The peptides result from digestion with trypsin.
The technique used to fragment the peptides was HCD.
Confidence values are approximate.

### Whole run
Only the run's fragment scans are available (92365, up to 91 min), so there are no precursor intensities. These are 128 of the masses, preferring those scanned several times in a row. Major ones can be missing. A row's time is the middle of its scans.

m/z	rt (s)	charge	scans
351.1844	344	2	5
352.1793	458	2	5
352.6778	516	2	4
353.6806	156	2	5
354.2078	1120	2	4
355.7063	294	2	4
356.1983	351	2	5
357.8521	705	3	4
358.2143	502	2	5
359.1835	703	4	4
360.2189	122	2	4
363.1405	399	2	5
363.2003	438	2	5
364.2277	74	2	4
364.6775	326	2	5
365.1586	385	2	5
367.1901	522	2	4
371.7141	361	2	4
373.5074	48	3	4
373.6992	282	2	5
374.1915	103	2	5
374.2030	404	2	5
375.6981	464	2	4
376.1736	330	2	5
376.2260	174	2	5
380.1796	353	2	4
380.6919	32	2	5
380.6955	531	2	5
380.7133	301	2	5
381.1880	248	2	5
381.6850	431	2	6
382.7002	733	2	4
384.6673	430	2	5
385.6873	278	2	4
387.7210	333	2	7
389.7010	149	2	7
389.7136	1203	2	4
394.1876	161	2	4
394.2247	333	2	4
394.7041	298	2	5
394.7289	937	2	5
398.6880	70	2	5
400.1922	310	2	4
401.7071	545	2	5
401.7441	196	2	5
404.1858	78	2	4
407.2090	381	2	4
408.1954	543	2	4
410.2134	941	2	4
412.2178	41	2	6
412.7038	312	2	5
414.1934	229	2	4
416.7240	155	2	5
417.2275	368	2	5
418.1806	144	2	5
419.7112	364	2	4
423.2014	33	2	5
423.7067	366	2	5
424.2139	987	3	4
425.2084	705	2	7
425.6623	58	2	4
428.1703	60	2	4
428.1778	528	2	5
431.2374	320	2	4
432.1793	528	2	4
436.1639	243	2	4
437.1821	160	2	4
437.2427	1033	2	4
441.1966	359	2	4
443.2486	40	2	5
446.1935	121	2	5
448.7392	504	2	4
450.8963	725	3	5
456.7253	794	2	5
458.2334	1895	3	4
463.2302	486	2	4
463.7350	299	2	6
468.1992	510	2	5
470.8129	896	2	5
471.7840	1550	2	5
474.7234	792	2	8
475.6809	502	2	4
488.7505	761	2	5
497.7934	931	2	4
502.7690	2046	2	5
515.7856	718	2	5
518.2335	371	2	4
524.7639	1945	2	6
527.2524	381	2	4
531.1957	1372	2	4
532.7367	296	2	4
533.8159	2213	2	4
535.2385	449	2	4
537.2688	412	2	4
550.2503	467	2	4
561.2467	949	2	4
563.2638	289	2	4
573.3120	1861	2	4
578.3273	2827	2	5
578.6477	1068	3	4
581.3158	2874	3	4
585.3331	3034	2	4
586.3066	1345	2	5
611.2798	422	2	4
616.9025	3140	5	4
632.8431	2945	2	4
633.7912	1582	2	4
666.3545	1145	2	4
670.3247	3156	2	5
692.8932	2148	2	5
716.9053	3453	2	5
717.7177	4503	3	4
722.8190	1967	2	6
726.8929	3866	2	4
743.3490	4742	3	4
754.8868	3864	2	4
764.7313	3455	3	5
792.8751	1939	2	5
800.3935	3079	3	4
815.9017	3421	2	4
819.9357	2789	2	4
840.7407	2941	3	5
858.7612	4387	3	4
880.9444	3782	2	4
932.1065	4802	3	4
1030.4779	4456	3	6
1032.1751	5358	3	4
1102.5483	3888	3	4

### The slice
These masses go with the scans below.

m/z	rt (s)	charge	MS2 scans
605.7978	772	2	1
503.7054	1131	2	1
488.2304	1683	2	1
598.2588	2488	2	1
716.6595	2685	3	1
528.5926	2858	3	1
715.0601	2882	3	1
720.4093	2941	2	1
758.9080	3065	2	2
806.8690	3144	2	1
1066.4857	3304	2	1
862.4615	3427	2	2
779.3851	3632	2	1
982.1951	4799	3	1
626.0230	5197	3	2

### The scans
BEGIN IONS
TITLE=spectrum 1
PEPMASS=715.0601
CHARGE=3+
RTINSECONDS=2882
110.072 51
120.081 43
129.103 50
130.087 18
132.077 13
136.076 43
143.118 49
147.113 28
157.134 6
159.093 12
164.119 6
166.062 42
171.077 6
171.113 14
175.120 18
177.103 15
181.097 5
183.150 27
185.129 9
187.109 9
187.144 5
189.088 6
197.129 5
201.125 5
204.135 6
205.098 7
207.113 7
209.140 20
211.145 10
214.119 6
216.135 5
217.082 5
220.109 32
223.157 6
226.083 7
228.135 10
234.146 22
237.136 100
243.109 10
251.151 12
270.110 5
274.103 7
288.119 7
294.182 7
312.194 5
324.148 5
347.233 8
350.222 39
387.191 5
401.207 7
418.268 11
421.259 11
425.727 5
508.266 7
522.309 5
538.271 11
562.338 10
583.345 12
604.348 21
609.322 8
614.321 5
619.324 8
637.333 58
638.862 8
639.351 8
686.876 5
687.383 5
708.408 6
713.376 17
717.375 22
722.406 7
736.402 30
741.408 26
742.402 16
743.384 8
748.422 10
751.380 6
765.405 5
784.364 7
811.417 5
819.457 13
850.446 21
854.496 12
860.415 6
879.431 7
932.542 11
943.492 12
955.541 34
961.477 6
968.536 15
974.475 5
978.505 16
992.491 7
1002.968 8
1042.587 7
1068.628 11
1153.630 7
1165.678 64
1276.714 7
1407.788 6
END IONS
Match: VHLATDVNQPITLHWALSK, very strong, 99%
Peak labels:
237.14 → b2
1165.68 → y10
637.33 → b6
110.07 → H immonium
129.10 → y1-H2O
350.22 → b3
955.54 → y8
736.40 → b7
147.11 → y1
183.15 → internal-PI-CO
741.41 → y6
234.15 → y2
604.35 → y5
850.45 → b8
209.14 → a2
130.09 → y1-NH3
978.51 → b9
583.35 → y10 2+
854.50 → y7
159.09 → W immonium
251.15 → internal-HL
418.27 → y4
421.26 → b4
1068.63 → y9
243.11 → internal-NQ
211.15 → internal-PI
748.42 → internal-PITLHW
562.34 → internal-PITLH
185.13 → internal-LA
619.32 → b6-H2O
347.23 → y3
638.86 → y11-NH3 2+
401.21 → internal-LATD
288.12 → internal-ATD
294.18 → internal-PIT-H2O
1276.71 → y11-NH3
508.27 → internal-LHWA
223.16 → internal-HL-CO
1407.79 → y12
157.13 → internal-LA-CO
214.12 → internal-VN
961.48 → b9-NH3
189.09 → internal-TD-CO
708.41 → a7
312.19 → internal-PIT
216.14 → y2-H2O
201.13 → y4-NH3 2+
270.11 → internal-ATD-H2O
425.73 → b8 2+
522.31 → b5
217.08 → internal-TD
324.15 → internal-HW
387.19 → internal-ATDV

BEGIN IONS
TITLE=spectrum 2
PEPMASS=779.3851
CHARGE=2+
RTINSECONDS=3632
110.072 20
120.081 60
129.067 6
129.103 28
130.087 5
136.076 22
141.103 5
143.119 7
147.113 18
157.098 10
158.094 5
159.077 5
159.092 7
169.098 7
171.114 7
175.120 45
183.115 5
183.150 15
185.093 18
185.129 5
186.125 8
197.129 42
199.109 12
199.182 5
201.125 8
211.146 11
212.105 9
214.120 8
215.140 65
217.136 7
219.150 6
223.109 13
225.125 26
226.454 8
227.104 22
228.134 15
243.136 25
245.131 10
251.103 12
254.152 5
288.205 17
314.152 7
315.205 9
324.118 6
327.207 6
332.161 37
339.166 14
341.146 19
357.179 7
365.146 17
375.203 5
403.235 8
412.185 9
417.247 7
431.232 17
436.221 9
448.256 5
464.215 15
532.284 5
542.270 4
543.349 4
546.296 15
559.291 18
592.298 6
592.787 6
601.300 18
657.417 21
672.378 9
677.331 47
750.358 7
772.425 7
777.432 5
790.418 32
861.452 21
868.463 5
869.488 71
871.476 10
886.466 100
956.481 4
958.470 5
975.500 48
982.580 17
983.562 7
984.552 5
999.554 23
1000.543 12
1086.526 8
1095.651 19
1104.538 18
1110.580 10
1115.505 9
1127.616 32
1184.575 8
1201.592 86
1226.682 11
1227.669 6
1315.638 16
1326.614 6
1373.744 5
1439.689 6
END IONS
Match: EINPENAIMEELR, very strong, 99%
Peak labels:
1201.59 → y10
215.14 → a2
975.50 → y8
677.33 → y5
175.12 → y1
790.42 → y6
225.13 → b2-H2O
243.14 → b2
861.45 → y7
341.15 → internal-NPE
1104.54 → y9
601.30 → y10 2+
431.23 → y7 2+
288.21 → y2
1315.64 → y11
546.30 → y4
339.17 → b3-H2O
412.19 → internal-PENA
436.22 → b4-H2O
1184.58 → y10-NH3
1086.53 → y9-H2O
417.25 → y3
357.18 → b3
592.30 → y10-H2O 2+
592.79 → y10-NH3 2+
958.47 → y8-NH3
158.09 → y1-NH3

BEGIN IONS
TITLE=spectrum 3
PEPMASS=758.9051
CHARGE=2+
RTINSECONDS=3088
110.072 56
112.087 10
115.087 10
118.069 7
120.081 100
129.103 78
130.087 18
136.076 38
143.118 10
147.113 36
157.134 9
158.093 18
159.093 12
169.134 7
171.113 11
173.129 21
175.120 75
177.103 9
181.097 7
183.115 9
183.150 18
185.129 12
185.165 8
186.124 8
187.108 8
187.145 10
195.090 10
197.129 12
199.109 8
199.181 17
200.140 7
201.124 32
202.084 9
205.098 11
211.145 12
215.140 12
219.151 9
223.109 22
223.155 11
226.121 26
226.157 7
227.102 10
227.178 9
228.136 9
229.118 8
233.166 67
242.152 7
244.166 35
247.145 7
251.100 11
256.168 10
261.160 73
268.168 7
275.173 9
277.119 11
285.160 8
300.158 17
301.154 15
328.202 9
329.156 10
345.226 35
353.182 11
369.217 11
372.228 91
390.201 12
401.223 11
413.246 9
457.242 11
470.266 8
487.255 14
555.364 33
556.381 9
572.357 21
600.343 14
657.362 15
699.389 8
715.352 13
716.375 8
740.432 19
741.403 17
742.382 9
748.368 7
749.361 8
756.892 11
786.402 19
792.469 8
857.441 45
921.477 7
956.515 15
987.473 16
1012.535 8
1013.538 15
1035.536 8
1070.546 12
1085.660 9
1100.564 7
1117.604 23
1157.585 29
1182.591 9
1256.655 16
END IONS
Match: IFVSNVAADLDPQK, very strong, 99%
Peak labels:
120.08 → F immonium
372.23 → y3
129.10 → y1-H2O
261.16 → b2
233.17 → a2
857.44 → y8
147.11 → y1
1157.59 → y11
786.40 → y7
130.09 → y1-NH3
300.16 → internal-ADL
1256.66 → y12
956.52 → y9
1013.54 → b10-NH3
301.15 → internal-VSN
487.26 → y4
600.34 → y5
1070.55 → y10
275.17 → y2
285.16 → internal-NVA
242.15 → internal-VAA

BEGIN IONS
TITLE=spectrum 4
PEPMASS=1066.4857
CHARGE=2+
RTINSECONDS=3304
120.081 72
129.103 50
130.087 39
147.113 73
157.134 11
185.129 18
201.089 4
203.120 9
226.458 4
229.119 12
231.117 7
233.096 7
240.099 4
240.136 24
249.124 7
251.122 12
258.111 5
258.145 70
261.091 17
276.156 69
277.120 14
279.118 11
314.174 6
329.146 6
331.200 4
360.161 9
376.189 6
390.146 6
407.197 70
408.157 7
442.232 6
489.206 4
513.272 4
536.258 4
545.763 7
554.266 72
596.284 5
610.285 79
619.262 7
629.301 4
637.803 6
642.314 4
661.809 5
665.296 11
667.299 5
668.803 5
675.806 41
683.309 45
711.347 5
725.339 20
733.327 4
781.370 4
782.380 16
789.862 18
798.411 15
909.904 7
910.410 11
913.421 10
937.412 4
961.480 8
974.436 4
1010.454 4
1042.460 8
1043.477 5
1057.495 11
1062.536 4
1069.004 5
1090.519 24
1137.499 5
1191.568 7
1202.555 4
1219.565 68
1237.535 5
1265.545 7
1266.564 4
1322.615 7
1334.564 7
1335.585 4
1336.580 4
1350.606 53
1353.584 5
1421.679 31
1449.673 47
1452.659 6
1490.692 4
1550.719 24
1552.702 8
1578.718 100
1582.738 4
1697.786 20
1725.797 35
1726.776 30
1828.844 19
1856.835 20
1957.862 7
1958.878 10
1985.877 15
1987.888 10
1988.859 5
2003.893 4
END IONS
Match: LAEQAERYEEMVEFMEK, very strong, 99%
Peak labels:
1578.72 → b13
610.29 → b10 2+
147.11 → y1
120.08 → F immonium
554.27 → y4
258.15 → y2-H2O
407.20 → y3
276.16 → y2
1219.57 → b10
1350.61 → b11
129.10 → y1-H2O
1449.67 → b12
683.31 → y5
675.81 → b11 2+
130.09 → y1-NH3
1725.80 → b14
1421.68 → a12
1090.52 → b9
1550.72 → a13
1697.79 → a14
725.34 → b12 2+
1856.84 → b15
1828.84 → a15
789.86 → b13 2+
185.13 → b2
261.09 → internal-EM
782.38 → y6
1985.88 → b16
798.41 → b7
277.12 → internal-EF
251.12 → internal-FM-CO
229.12 → internal-VE
279.12 → internal-FM
1057.50 → parent-H2O 2+
157.13 → a2
665.30 → y5-H2O
910.41 → y14 2+ M+1
913.42 → y7
360.16 → internal-EMV
1042.46 → y8
961.48 → b8
909.90 → y14 2+
1322.62 → a11
1334.56 → y10
233.10 → internal-EM-CO
545.76 → b9 2+
231.12 → internal-MV
1191.57 → a10
249.12 → internal-EF-CO
442.23 → b4
329.15 → internal-AEQ
314.17 → b3
376.19 → internal-VEF
258.11 → internal-EQ
667.30 → b11-NH3 2+
240.10 → internal-EQ-H2O
201.09 → internal-AE
513.27 → b5
489.21 → internal-EEMV
974.44 → y15 2+
536.26 → y4-H2O
642.31 → b6

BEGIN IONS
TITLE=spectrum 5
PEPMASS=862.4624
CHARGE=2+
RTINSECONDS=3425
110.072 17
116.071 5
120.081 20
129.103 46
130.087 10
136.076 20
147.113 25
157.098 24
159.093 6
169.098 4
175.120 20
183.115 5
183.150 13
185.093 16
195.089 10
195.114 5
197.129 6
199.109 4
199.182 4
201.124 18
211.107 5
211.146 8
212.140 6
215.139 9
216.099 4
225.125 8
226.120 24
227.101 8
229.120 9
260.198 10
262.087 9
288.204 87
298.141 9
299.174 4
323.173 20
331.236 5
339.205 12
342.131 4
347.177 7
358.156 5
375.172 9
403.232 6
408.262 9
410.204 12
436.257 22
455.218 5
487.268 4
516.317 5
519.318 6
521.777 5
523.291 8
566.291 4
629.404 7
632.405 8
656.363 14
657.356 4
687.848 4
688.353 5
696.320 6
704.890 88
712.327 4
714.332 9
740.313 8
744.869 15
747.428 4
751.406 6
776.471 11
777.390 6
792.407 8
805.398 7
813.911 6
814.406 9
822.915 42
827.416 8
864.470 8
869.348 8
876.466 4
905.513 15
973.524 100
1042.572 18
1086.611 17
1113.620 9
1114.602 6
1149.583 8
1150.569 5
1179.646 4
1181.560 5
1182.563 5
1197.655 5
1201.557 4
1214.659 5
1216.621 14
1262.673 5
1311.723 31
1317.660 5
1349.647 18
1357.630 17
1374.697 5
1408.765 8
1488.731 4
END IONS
Match: EVSPPQIPEDLSTAIK, very strong, 99%
Peak labels:
973.52 → y9
704.89 → y13 2+
129.10 → y1-H2O
1311.72 → y12
147.11 → y1
436.26 → internal-PPQI
323.17 → internal-PPQ
201.12 → a2
1086.61 → y10
656.36 → y12 2+
410.20 → internal-SPPQ
339.21 → internal-PQI
260.20 → y2
130.09 → y1-NH3
298.14 → b3-H2O
229.12 → b2
632.41 → y6
1408.77 → y13
519.32 → y5
751.41 → b7
1197.66 → y11-NH3
331.24 → y3
1214.66 → y11
455.22 → internal-IPED
211.11 → b2-H2O
342.13 → internal-PED
747.43 → y7
487.27 → y9 2+
876.47 → y8

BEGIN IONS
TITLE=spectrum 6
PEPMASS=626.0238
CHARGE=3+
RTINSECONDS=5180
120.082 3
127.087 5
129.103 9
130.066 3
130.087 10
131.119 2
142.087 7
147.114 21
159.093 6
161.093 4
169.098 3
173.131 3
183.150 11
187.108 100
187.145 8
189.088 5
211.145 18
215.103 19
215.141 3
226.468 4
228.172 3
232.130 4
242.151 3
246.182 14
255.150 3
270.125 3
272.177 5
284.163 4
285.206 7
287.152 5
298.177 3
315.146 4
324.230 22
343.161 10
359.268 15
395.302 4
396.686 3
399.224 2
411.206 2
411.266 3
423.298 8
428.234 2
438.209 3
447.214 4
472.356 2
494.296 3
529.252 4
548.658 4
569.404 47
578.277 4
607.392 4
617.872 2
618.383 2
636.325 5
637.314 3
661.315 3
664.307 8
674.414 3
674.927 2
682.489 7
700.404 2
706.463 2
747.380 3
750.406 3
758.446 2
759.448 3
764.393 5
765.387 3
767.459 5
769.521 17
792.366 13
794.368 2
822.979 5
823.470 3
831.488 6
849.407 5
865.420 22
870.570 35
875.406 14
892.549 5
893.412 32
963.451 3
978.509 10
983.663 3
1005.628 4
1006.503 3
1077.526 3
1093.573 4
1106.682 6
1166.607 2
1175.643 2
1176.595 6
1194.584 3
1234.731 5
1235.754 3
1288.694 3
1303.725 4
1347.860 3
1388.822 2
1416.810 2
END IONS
Match: unknown

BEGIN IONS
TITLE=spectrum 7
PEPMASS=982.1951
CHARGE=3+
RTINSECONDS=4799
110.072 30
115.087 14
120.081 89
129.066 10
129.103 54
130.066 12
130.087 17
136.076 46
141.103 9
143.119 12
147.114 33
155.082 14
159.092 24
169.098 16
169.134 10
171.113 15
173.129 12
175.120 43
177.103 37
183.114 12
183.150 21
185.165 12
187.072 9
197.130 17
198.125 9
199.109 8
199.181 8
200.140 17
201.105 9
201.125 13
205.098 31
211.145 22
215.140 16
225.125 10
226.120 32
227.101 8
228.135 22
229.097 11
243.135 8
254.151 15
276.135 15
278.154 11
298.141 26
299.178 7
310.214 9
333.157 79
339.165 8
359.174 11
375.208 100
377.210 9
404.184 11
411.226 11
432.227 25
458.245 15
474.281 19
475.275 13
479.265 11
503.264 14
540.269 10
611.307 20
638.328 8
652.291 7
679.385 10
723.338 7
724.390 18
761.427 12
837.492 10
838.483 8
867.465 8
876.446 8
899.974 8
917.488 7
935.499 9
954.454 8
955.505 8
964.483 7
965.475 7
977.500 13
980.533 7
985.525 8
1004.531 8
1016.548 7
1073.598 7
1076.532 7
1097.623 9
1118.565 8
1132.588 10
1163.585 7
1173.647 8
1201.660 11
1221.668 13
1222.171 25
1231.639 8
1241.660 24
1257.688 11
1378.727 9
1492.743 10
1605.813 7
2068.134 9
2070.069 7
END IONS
Match: GFQVAPAEIEALLLNHPNISDAAVVPMK, moderate, 75% or GFQVAPAELEALLLNHPNISDAAVVPMK, very weak, 20%
Peak labels, assuming the first:
375.21 → y3
120.08 → F immonium
333.16 → b3
129.10 → y1-H2O
177.10 → a2
147.11 → y1
205.10 → b2
110.07 → H immonium
298.14 → internal-PAE
432.23 → b4
1222.17 → y23 2+ M+1
1241.66 → y12
611.31 → internal-PAEIEA
474.28 → y4
130.09 → y1-NH3
503.26 → b5
1221.67 → y23 2+
411.23 → internal-PAEI
278.15 → y2
540.27 → internal-PAEIE
1378.73 → y13
1016.55 → y19 2+
917.49 → y9

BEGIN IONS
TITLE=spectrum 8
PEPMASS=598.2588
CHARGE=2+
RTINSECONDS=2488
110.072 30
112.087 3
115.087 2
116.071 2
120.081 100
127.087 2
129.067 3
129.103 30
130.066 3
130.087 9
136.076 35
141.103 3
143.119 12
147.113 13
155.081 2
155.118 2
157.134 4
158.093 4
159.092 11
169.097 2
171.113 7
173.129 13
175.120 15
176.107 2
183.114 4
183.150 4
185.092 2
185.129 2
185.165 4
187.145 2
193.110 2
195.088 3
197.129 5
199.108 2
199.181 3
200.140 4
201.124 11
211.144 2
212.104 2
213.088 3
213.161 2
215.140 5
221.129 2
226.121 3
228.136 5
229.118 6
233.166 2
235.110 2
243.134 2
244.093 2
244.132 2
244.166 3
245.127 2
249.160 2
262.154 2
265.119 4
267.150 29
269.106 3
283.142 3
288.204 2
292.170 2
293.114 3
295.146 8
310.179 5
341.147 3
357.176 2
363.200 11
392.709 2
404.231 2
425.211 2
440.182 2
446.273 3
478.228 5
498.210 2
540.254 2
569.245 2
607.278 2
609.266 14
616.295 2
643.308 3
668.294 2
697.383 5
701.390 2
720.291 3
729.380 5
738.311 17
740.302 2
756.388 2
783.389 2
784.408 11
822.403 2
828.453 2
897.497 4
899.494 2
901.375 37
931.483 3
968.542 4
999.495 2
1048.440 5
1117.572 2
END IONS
Match: FFYEMDTSR, very strong, 99%
Peak labels:
120.08 → F immonium
901.38 → y7
136.08 → Y immonium
267.15 → a2
738.31 → y6
175.12 → y1
609.27 → y5
363.20 → y3
295.15 → b2
1048.44 → y8
478.23 → y4
265.12 → internal-YE-CO
158.09 → y1-NH3
293.11 → internal-YE
112.09 → R-NH3 immonium
262.15 → y2
245.13 → y2-NH3
569.25 → b4-H2O
440.18 → internal-FYE

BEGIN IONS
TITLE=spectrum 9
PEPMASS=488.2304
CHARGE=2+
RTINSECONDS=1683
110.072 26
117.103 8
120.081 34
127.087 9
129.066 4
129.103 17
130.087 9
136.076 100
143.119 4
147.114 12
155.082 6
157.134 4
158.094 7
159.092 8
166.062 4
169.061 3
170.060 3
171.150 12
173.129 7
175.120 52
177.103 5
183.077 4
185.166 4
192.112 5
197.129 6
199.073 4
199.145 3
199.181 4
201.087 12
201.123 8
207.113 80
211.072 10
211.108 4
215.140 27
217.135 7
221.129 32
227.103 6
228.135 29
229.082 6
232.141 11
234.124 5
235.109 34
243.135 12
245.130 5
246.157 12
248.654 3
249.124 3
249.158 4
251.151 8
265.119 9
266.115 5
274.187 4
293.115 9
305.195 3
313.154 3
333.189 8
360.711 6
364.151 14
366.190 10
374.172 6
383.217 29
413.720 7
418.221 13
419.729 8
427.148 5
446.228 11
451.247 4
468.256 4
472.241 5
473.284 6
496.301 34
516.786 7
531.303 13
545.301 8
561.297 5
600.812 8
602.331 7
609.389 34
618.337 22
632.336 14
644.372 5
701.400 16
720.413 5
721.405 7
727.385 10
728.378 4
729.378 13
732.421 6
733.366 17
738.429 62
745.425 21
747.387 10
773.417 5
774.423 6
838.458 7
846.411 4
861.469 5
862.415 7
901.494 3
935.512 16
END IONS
Match: not identified

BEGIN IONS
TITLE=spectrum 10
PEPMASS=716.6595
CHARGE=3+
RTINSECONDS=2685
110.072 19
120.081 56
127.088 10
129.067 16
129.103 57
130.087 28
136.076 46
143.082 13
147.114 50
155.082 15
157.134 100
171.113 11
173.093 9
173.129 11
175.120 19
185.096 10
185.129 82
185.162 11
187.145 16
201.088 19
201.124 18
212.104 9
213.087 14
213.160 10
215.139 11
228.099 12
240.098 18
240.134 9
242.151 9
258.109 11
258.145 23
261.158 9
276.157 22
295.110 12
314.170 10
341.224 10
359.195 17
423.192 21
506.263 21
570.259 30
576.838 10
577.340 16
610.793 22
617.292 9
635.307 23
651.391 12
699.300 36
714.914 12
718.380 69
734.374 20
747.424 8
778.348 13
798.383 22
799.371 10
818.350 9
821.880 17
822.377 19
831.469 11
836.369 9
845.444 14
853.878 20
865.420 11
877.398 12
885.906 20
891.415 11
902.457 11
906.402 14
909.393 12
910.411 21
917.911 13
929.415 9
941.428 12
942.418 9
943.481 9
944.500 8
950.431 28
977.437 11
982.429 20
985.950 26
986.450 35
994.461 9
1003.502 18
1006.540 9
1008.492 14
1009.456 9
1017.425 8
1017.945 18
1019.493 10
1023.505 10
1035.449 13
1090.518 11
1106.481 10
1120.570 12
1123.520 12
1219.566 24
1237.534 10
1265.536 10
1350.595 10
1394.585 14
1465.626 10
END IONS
Against scan 4, this peptide measures about 16.00 Da heavier. Recurring here: scan 4's b2, b3, b9, b10, b11, y1 and y2. Shifted by that mass: that scan's y3 to 423.19, y4 to 570.26, y5 to 699.30, y6 to 798.38, y7 to 929.42.
Match: LAEQAERYEEMVEFM[Oxidation]EK, very strong, 99%
Peak labels:
157.13 → a2
185.13 → b2
129.10 → y1-H2O
120.08 → F immonium
147.11 → y1
136.08 → Y immonium
699.30 → y5
986.45 → y16-CH4SO 2+ M+1
570.26 → y4
130.09 → y1-NH3
950.43 → y15-CH4SO 2+
985.95 → y16-CH4SO 2+
1219.57 → b10
635.31 → y5-CH4SO
258.15 → y2-H2O
276.16 → y2
798.38 → y6
423.19 → y3
506.26 → y4-CH4SO
885.91 → y14-CH4SO 2+
982.43 → y15 2+
853.88 → y13 2+
734.37 → y6-CH4SO
822.38 → y13-CH4SO 2+ M+1
1017.95 → y16 2+
821.88 → y13-CH4SO 2+
359.20 → y3-CH4SO
917.91 → y14 2+
909.39 → y14-NH3 2+
865.42 → y7-CH4SO
1090.52 → b9
1350.60 → b11
314.17 → b3
929.42 → y7
994.46 → y8-CH4SO
818.35 → y12 2+

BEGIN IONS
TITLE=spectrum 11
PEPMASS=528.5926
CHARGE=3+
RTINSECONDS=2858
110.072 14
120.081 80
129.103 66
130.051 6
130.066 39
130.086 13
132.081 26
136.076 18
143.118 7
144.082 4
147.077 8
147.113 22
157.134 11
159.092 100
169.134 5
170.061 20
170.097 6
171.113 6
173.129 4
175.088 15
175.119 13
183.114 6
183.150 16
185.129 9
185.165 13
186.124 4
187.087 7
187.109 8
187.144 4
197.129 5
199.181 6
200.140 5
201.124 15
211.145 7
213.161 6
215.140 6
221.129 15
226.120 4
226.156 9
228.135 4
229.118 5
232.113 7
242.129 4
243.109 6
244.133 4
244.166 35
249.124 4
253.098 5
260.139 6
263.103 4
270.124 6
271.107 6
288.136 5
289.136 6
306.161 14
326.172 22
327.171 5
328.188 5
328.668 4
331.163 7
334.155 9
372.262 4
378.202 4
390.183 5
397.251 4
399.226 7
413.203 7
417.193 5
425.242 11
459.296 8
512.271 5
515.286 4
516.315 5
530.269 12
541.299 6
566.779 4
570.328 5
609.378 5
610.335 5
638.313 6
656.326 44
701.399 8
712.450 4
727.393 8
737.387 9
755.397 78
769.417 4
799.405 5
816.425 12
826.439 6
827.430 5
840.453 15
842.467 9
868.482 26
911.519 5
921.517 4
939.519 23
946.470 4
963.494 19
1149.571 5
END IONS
Match: WTFWFDNQSKPK, very strong, 99%
Peak labels:
159.09 → W immonium
120.08 → F immonium
129.10 → y1-H2O
244.17 → y2
147.11 → y1
963.49 → y8
130.09 → y1-NH3
816.43 → y7
226.16 → y2-H2O
701.40 → y6
459.30 → y4
270.12 → b2-H2O
260.14 → a2
799.41 → y7-NH3
288.14 → b2
570.33 → y5-NH3
1149.57 → y9
417.19 → b3-H2O
566.78 → y9-NH3 2+
372.26 → y3
946.47 → y8-NH3

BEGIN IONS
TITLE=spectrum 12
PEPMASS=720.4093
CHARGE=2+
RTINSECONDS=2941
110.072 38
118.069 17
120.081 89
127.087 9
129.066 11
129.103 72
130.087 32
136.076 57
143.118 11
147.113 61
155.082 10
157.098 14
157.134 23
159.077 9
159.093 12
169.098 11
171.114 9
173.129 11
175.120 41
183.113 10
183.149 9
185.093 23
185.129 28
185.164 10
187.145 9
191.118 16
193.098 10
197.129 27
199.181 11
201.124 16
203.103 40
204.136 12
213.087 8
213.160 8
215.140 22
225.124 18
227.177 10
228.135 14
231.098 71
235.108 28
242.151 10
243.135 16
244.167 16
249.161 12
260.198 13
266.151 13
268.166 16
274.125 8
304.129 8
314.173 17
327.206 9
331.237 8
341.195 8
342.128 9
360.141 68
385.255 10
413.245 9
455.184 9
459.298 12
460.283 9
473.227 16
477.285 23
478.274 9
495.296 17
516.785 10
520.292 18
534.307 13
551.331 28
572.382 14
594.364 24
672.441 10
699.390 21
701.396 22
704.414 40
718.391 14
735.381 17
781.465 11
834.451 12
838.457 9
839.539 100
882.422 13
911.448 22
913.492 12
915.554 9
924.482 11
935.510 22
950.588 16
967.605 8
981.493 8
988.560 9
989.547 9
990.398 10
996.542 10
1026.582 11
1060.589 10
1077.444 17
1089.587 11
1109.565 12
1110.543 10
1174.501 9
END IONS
Match: TEELQPAVLNVVK, very strong, 99%
Peak labels:
839.54 → y8
129.10 → y1-H2O
231.10 → b2
360.14 → b3
147.11 → y1
203.10 → a2
130.09 → y1-NH3
594.36 → internal-PAVLNV
495.30 → internal-PAVLN
950.59 → y9-NH3
268.17 → internal-PAV
473.23 → b4
572.38 → y5
459.30 → y4
327.21 → internal-VLN
342.13 → b3-H2O
967.61 → y9
213.09 → b2-H2O

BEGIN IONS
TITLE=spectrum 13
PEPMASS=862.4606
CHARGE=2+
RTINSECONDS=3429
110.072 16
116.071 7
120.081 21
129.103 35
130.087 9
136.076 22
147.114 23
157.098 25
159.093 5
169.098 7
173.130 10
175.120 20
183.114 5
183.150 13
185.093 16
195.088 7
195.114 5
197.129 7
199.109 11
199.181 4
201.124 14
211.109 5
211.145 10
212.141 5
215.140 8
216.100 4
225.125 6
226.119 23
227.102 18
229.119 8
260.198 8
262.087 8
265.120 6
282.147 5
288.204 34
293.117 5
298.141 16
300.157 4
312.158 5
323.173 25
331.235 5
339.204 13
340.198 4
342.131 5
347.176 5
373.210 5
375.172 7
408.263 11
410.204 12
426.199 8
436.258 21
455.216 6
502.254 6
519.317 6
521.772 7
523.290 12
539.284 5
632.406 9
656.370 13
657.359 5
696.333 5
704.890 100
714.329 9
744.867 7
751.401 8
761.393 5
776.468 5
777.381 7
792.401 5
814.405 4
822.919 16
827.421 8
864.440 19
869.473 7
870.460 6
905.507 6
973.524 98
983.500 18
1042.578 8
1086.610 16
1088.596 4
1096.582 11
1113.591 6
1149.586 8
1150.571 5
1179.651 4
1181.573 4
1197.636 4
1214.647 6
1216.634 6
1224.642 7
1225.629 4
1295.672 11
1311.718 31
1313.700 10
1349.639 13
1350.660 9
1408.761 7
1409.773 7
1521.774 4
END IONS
The same precursor as scan 5 and at about the same time. Shared peaks include that scan's y5, y6, y9, y10, y12, y12 2+, y13 and y13 2+.
Match: EVSPPQIPEDLSTAIK, very strong, 99%
Peak labels:
704.89 → y13 2+
973.52 → y9
129.10 → y1-H2O
1311.72 → y12
323.17 → internal-PPQ
147.11 → y1
436.26 → internal-PPQI
298.14 → b3-H2O
1086.61 → y10
201.12 → a2
656.37 → y12 2+
339.20 → internal-PQI
410.20 → internal-SPPQ
632.41 → y6
130.09 → y1-NH3
229.12 → b2
260.20 → y2
751.40 → b7
1409.77 → y13 M+1
1408.76 → y13
519.32 → y5
455.22 → internal-IPED
342.13 → internal-PED
211.11 → b2-H2O
331.24 → y3
373.21 → internal-LSTA
282.15 → internal-SPP
1197.64 → y11-NH3
Probable co-eluting peptide: SIPEAQLNYPSFSIR/2 at m/z 861.45, with y1 175.12, y2 288.20, y8 983.50, y9 1096.58, y10 1224.64, y11 1295.67, y13 1521.77

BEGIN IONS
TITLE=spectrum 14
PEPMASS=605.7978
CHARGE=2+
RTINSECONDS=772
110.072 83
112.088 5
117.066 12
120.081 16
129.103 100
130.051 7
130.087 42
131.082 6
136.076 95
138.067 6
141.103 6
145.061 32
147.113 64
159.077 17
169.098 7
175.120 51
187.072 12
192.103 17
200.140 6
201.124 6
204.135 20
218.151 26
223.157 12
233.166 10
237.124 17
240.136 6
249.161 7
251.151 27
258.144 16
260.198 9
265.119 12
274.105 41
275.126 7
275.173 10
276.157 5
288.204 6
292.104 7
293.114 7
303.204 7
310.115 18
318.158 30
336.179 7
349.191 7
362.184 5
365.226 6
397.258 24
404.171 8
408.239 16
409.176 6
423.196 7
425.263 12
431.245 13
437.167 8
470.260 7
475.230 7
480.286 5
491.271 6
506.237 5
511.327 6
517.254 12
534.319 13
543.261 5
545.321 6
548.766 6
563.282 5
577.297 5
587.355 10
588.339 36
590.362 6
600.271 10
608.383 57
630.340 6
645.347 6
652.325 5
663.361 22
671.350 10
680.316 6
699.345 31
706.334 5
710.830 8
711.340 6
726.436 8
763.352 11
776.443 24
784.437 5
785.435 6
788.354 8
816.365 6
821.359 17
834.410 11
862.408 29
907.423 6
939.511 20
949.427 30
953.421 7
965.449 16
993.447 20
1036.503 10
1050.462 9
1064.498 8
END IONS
Match: AREENVYMAK, very strong, 98%
Peak labels:
129.10 → y1-H2O
136.08 → Y immonium
147.11 → y1
130.09 → y1-NH3
699.35 → b6
862.41 → b7
218.15 → y2
993.45 → b8
965.45 → y8-H2O
834.41 → a7
671.35 → a6
600.27 → b5
349.19 → y3
423.20 → b7-NH3 2+
200.14 → y2-H2O
201.12 → y2-NH3
112.09 → R-NH3 immonium

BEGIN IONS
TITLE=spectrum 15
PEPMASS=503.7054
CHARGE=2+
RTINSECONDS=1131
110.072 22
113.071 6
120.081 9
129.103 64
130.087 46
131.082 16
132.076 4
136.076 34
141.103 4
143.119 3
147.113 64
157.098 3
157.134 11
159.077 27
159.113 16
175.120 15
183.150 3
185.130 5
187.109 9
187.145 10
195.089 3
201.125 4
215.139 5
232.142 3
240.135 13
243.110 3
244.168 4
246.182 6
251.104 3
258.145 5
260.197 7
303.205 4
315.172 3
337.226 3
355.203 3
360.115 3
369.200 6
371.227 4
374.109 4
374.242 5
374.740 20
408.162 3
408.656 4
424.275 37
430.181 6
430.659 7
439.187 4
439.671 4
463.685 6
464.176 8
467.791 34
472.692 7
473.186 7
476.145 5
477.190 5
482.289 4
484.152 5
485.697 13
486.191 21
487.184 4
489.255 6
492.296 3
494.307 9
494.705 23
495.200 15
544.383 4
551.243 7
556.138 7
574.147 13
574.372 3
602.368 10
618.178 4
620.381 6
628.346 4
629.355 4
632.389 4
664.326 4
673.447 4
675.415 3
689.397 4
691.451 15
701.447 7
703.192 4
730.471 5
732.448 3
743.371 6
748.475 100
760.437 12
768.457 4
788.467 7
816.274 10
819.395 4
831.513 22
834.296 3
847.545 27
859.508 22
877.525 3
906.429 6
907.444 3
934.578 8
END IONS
Match: no confident match

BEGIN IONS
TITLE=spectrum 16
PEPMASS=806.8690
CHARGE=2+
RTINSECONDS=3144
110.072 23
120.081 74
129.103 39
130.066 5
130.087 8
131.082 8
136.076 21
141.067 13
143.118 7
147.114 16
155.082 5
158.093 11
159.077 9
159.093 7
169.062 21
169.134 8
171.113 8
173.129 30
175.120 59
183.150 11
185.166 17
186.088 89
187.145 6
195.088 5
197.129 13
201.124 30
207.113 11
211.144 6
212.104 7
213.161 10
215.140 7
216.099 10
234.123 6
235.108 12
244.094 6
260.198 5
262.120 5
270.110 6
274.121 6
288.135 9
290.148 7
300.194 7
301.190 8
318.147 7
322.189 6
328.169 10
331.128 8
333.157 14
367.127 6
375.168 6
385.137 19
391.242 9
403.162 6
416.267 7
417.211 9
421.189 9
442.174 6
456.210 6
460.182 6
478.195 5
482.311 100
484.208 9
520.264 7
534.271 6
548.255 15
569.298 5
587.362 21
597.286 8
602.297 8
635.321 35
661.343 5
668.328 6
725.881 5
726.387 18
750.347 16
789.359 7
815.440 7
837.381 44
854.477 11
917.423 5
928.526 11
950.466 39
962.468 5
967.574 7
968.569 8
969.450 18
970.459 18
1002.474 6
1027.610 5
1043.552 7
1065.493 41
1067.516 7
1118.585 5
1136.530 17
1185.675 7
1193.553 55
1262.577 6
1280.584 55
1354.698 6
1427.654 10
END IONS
Match: ANFSGADLSDTLMDR, very strong, 99%
Peak labels:
186.09 → b2
120.08 → F immonium
175.12 → y1
1193.55 → y11
1280.58 → y12
837.38 → y7
1065.49 → y9
950.47 → y8
635.32 → y5
201.12 → internal-LS
173.13 → internal-LS-CO
169.06 → b2-NH3
1136.53 → y10
750.35 → y6
333.16 → b3
197.13 → internal-TL-H2O
235.11 → internal-FS
158.09 → a2
207.11 → internal-FS-CO
1427.65 → y13
216.10 → internal-SGA
421.19 → y3
331.13 → internal-SGAD
290.15 → y2
215.14 → internal-TL
534.27 → y4
234.12 → internal-NF-CO
244.09 → internal-GAD
403.16 → b4-NH3
1262.58 → y12-H2O
460.18 → b5-NH3
187.15 → internal-TL-CO
262.12 → internal-NF

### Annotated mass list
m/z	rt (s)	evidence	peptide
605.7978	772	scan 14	AREENVYMAK
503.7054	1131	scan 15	no label
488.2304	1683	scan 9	no label
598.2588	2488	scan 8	FFYEMDTSR
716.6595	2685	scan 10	LAEQAERYEEMVEFM[Oxidation]EK
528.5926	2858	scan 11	WTFWFDNQSKPK
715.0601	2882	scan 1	VHLATDVNQPITLHWALSK
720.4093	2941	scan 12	TEELQPAVLNVVK
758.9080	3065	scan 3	IFVSNVAADLDPQK
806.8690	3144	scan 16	ANFSGADLSDTLMDR
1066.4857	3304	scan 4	LAEQAERYEEMVEFMEK
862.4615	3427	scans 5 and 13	EVSPPQIPEDLSTAIK
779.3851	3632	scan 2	EINPENAIMEELR
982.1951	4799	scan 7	GFQVAPAEIEALLLNHPNISDAAVVPMK (I or L uncertain)
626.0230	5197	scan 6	no label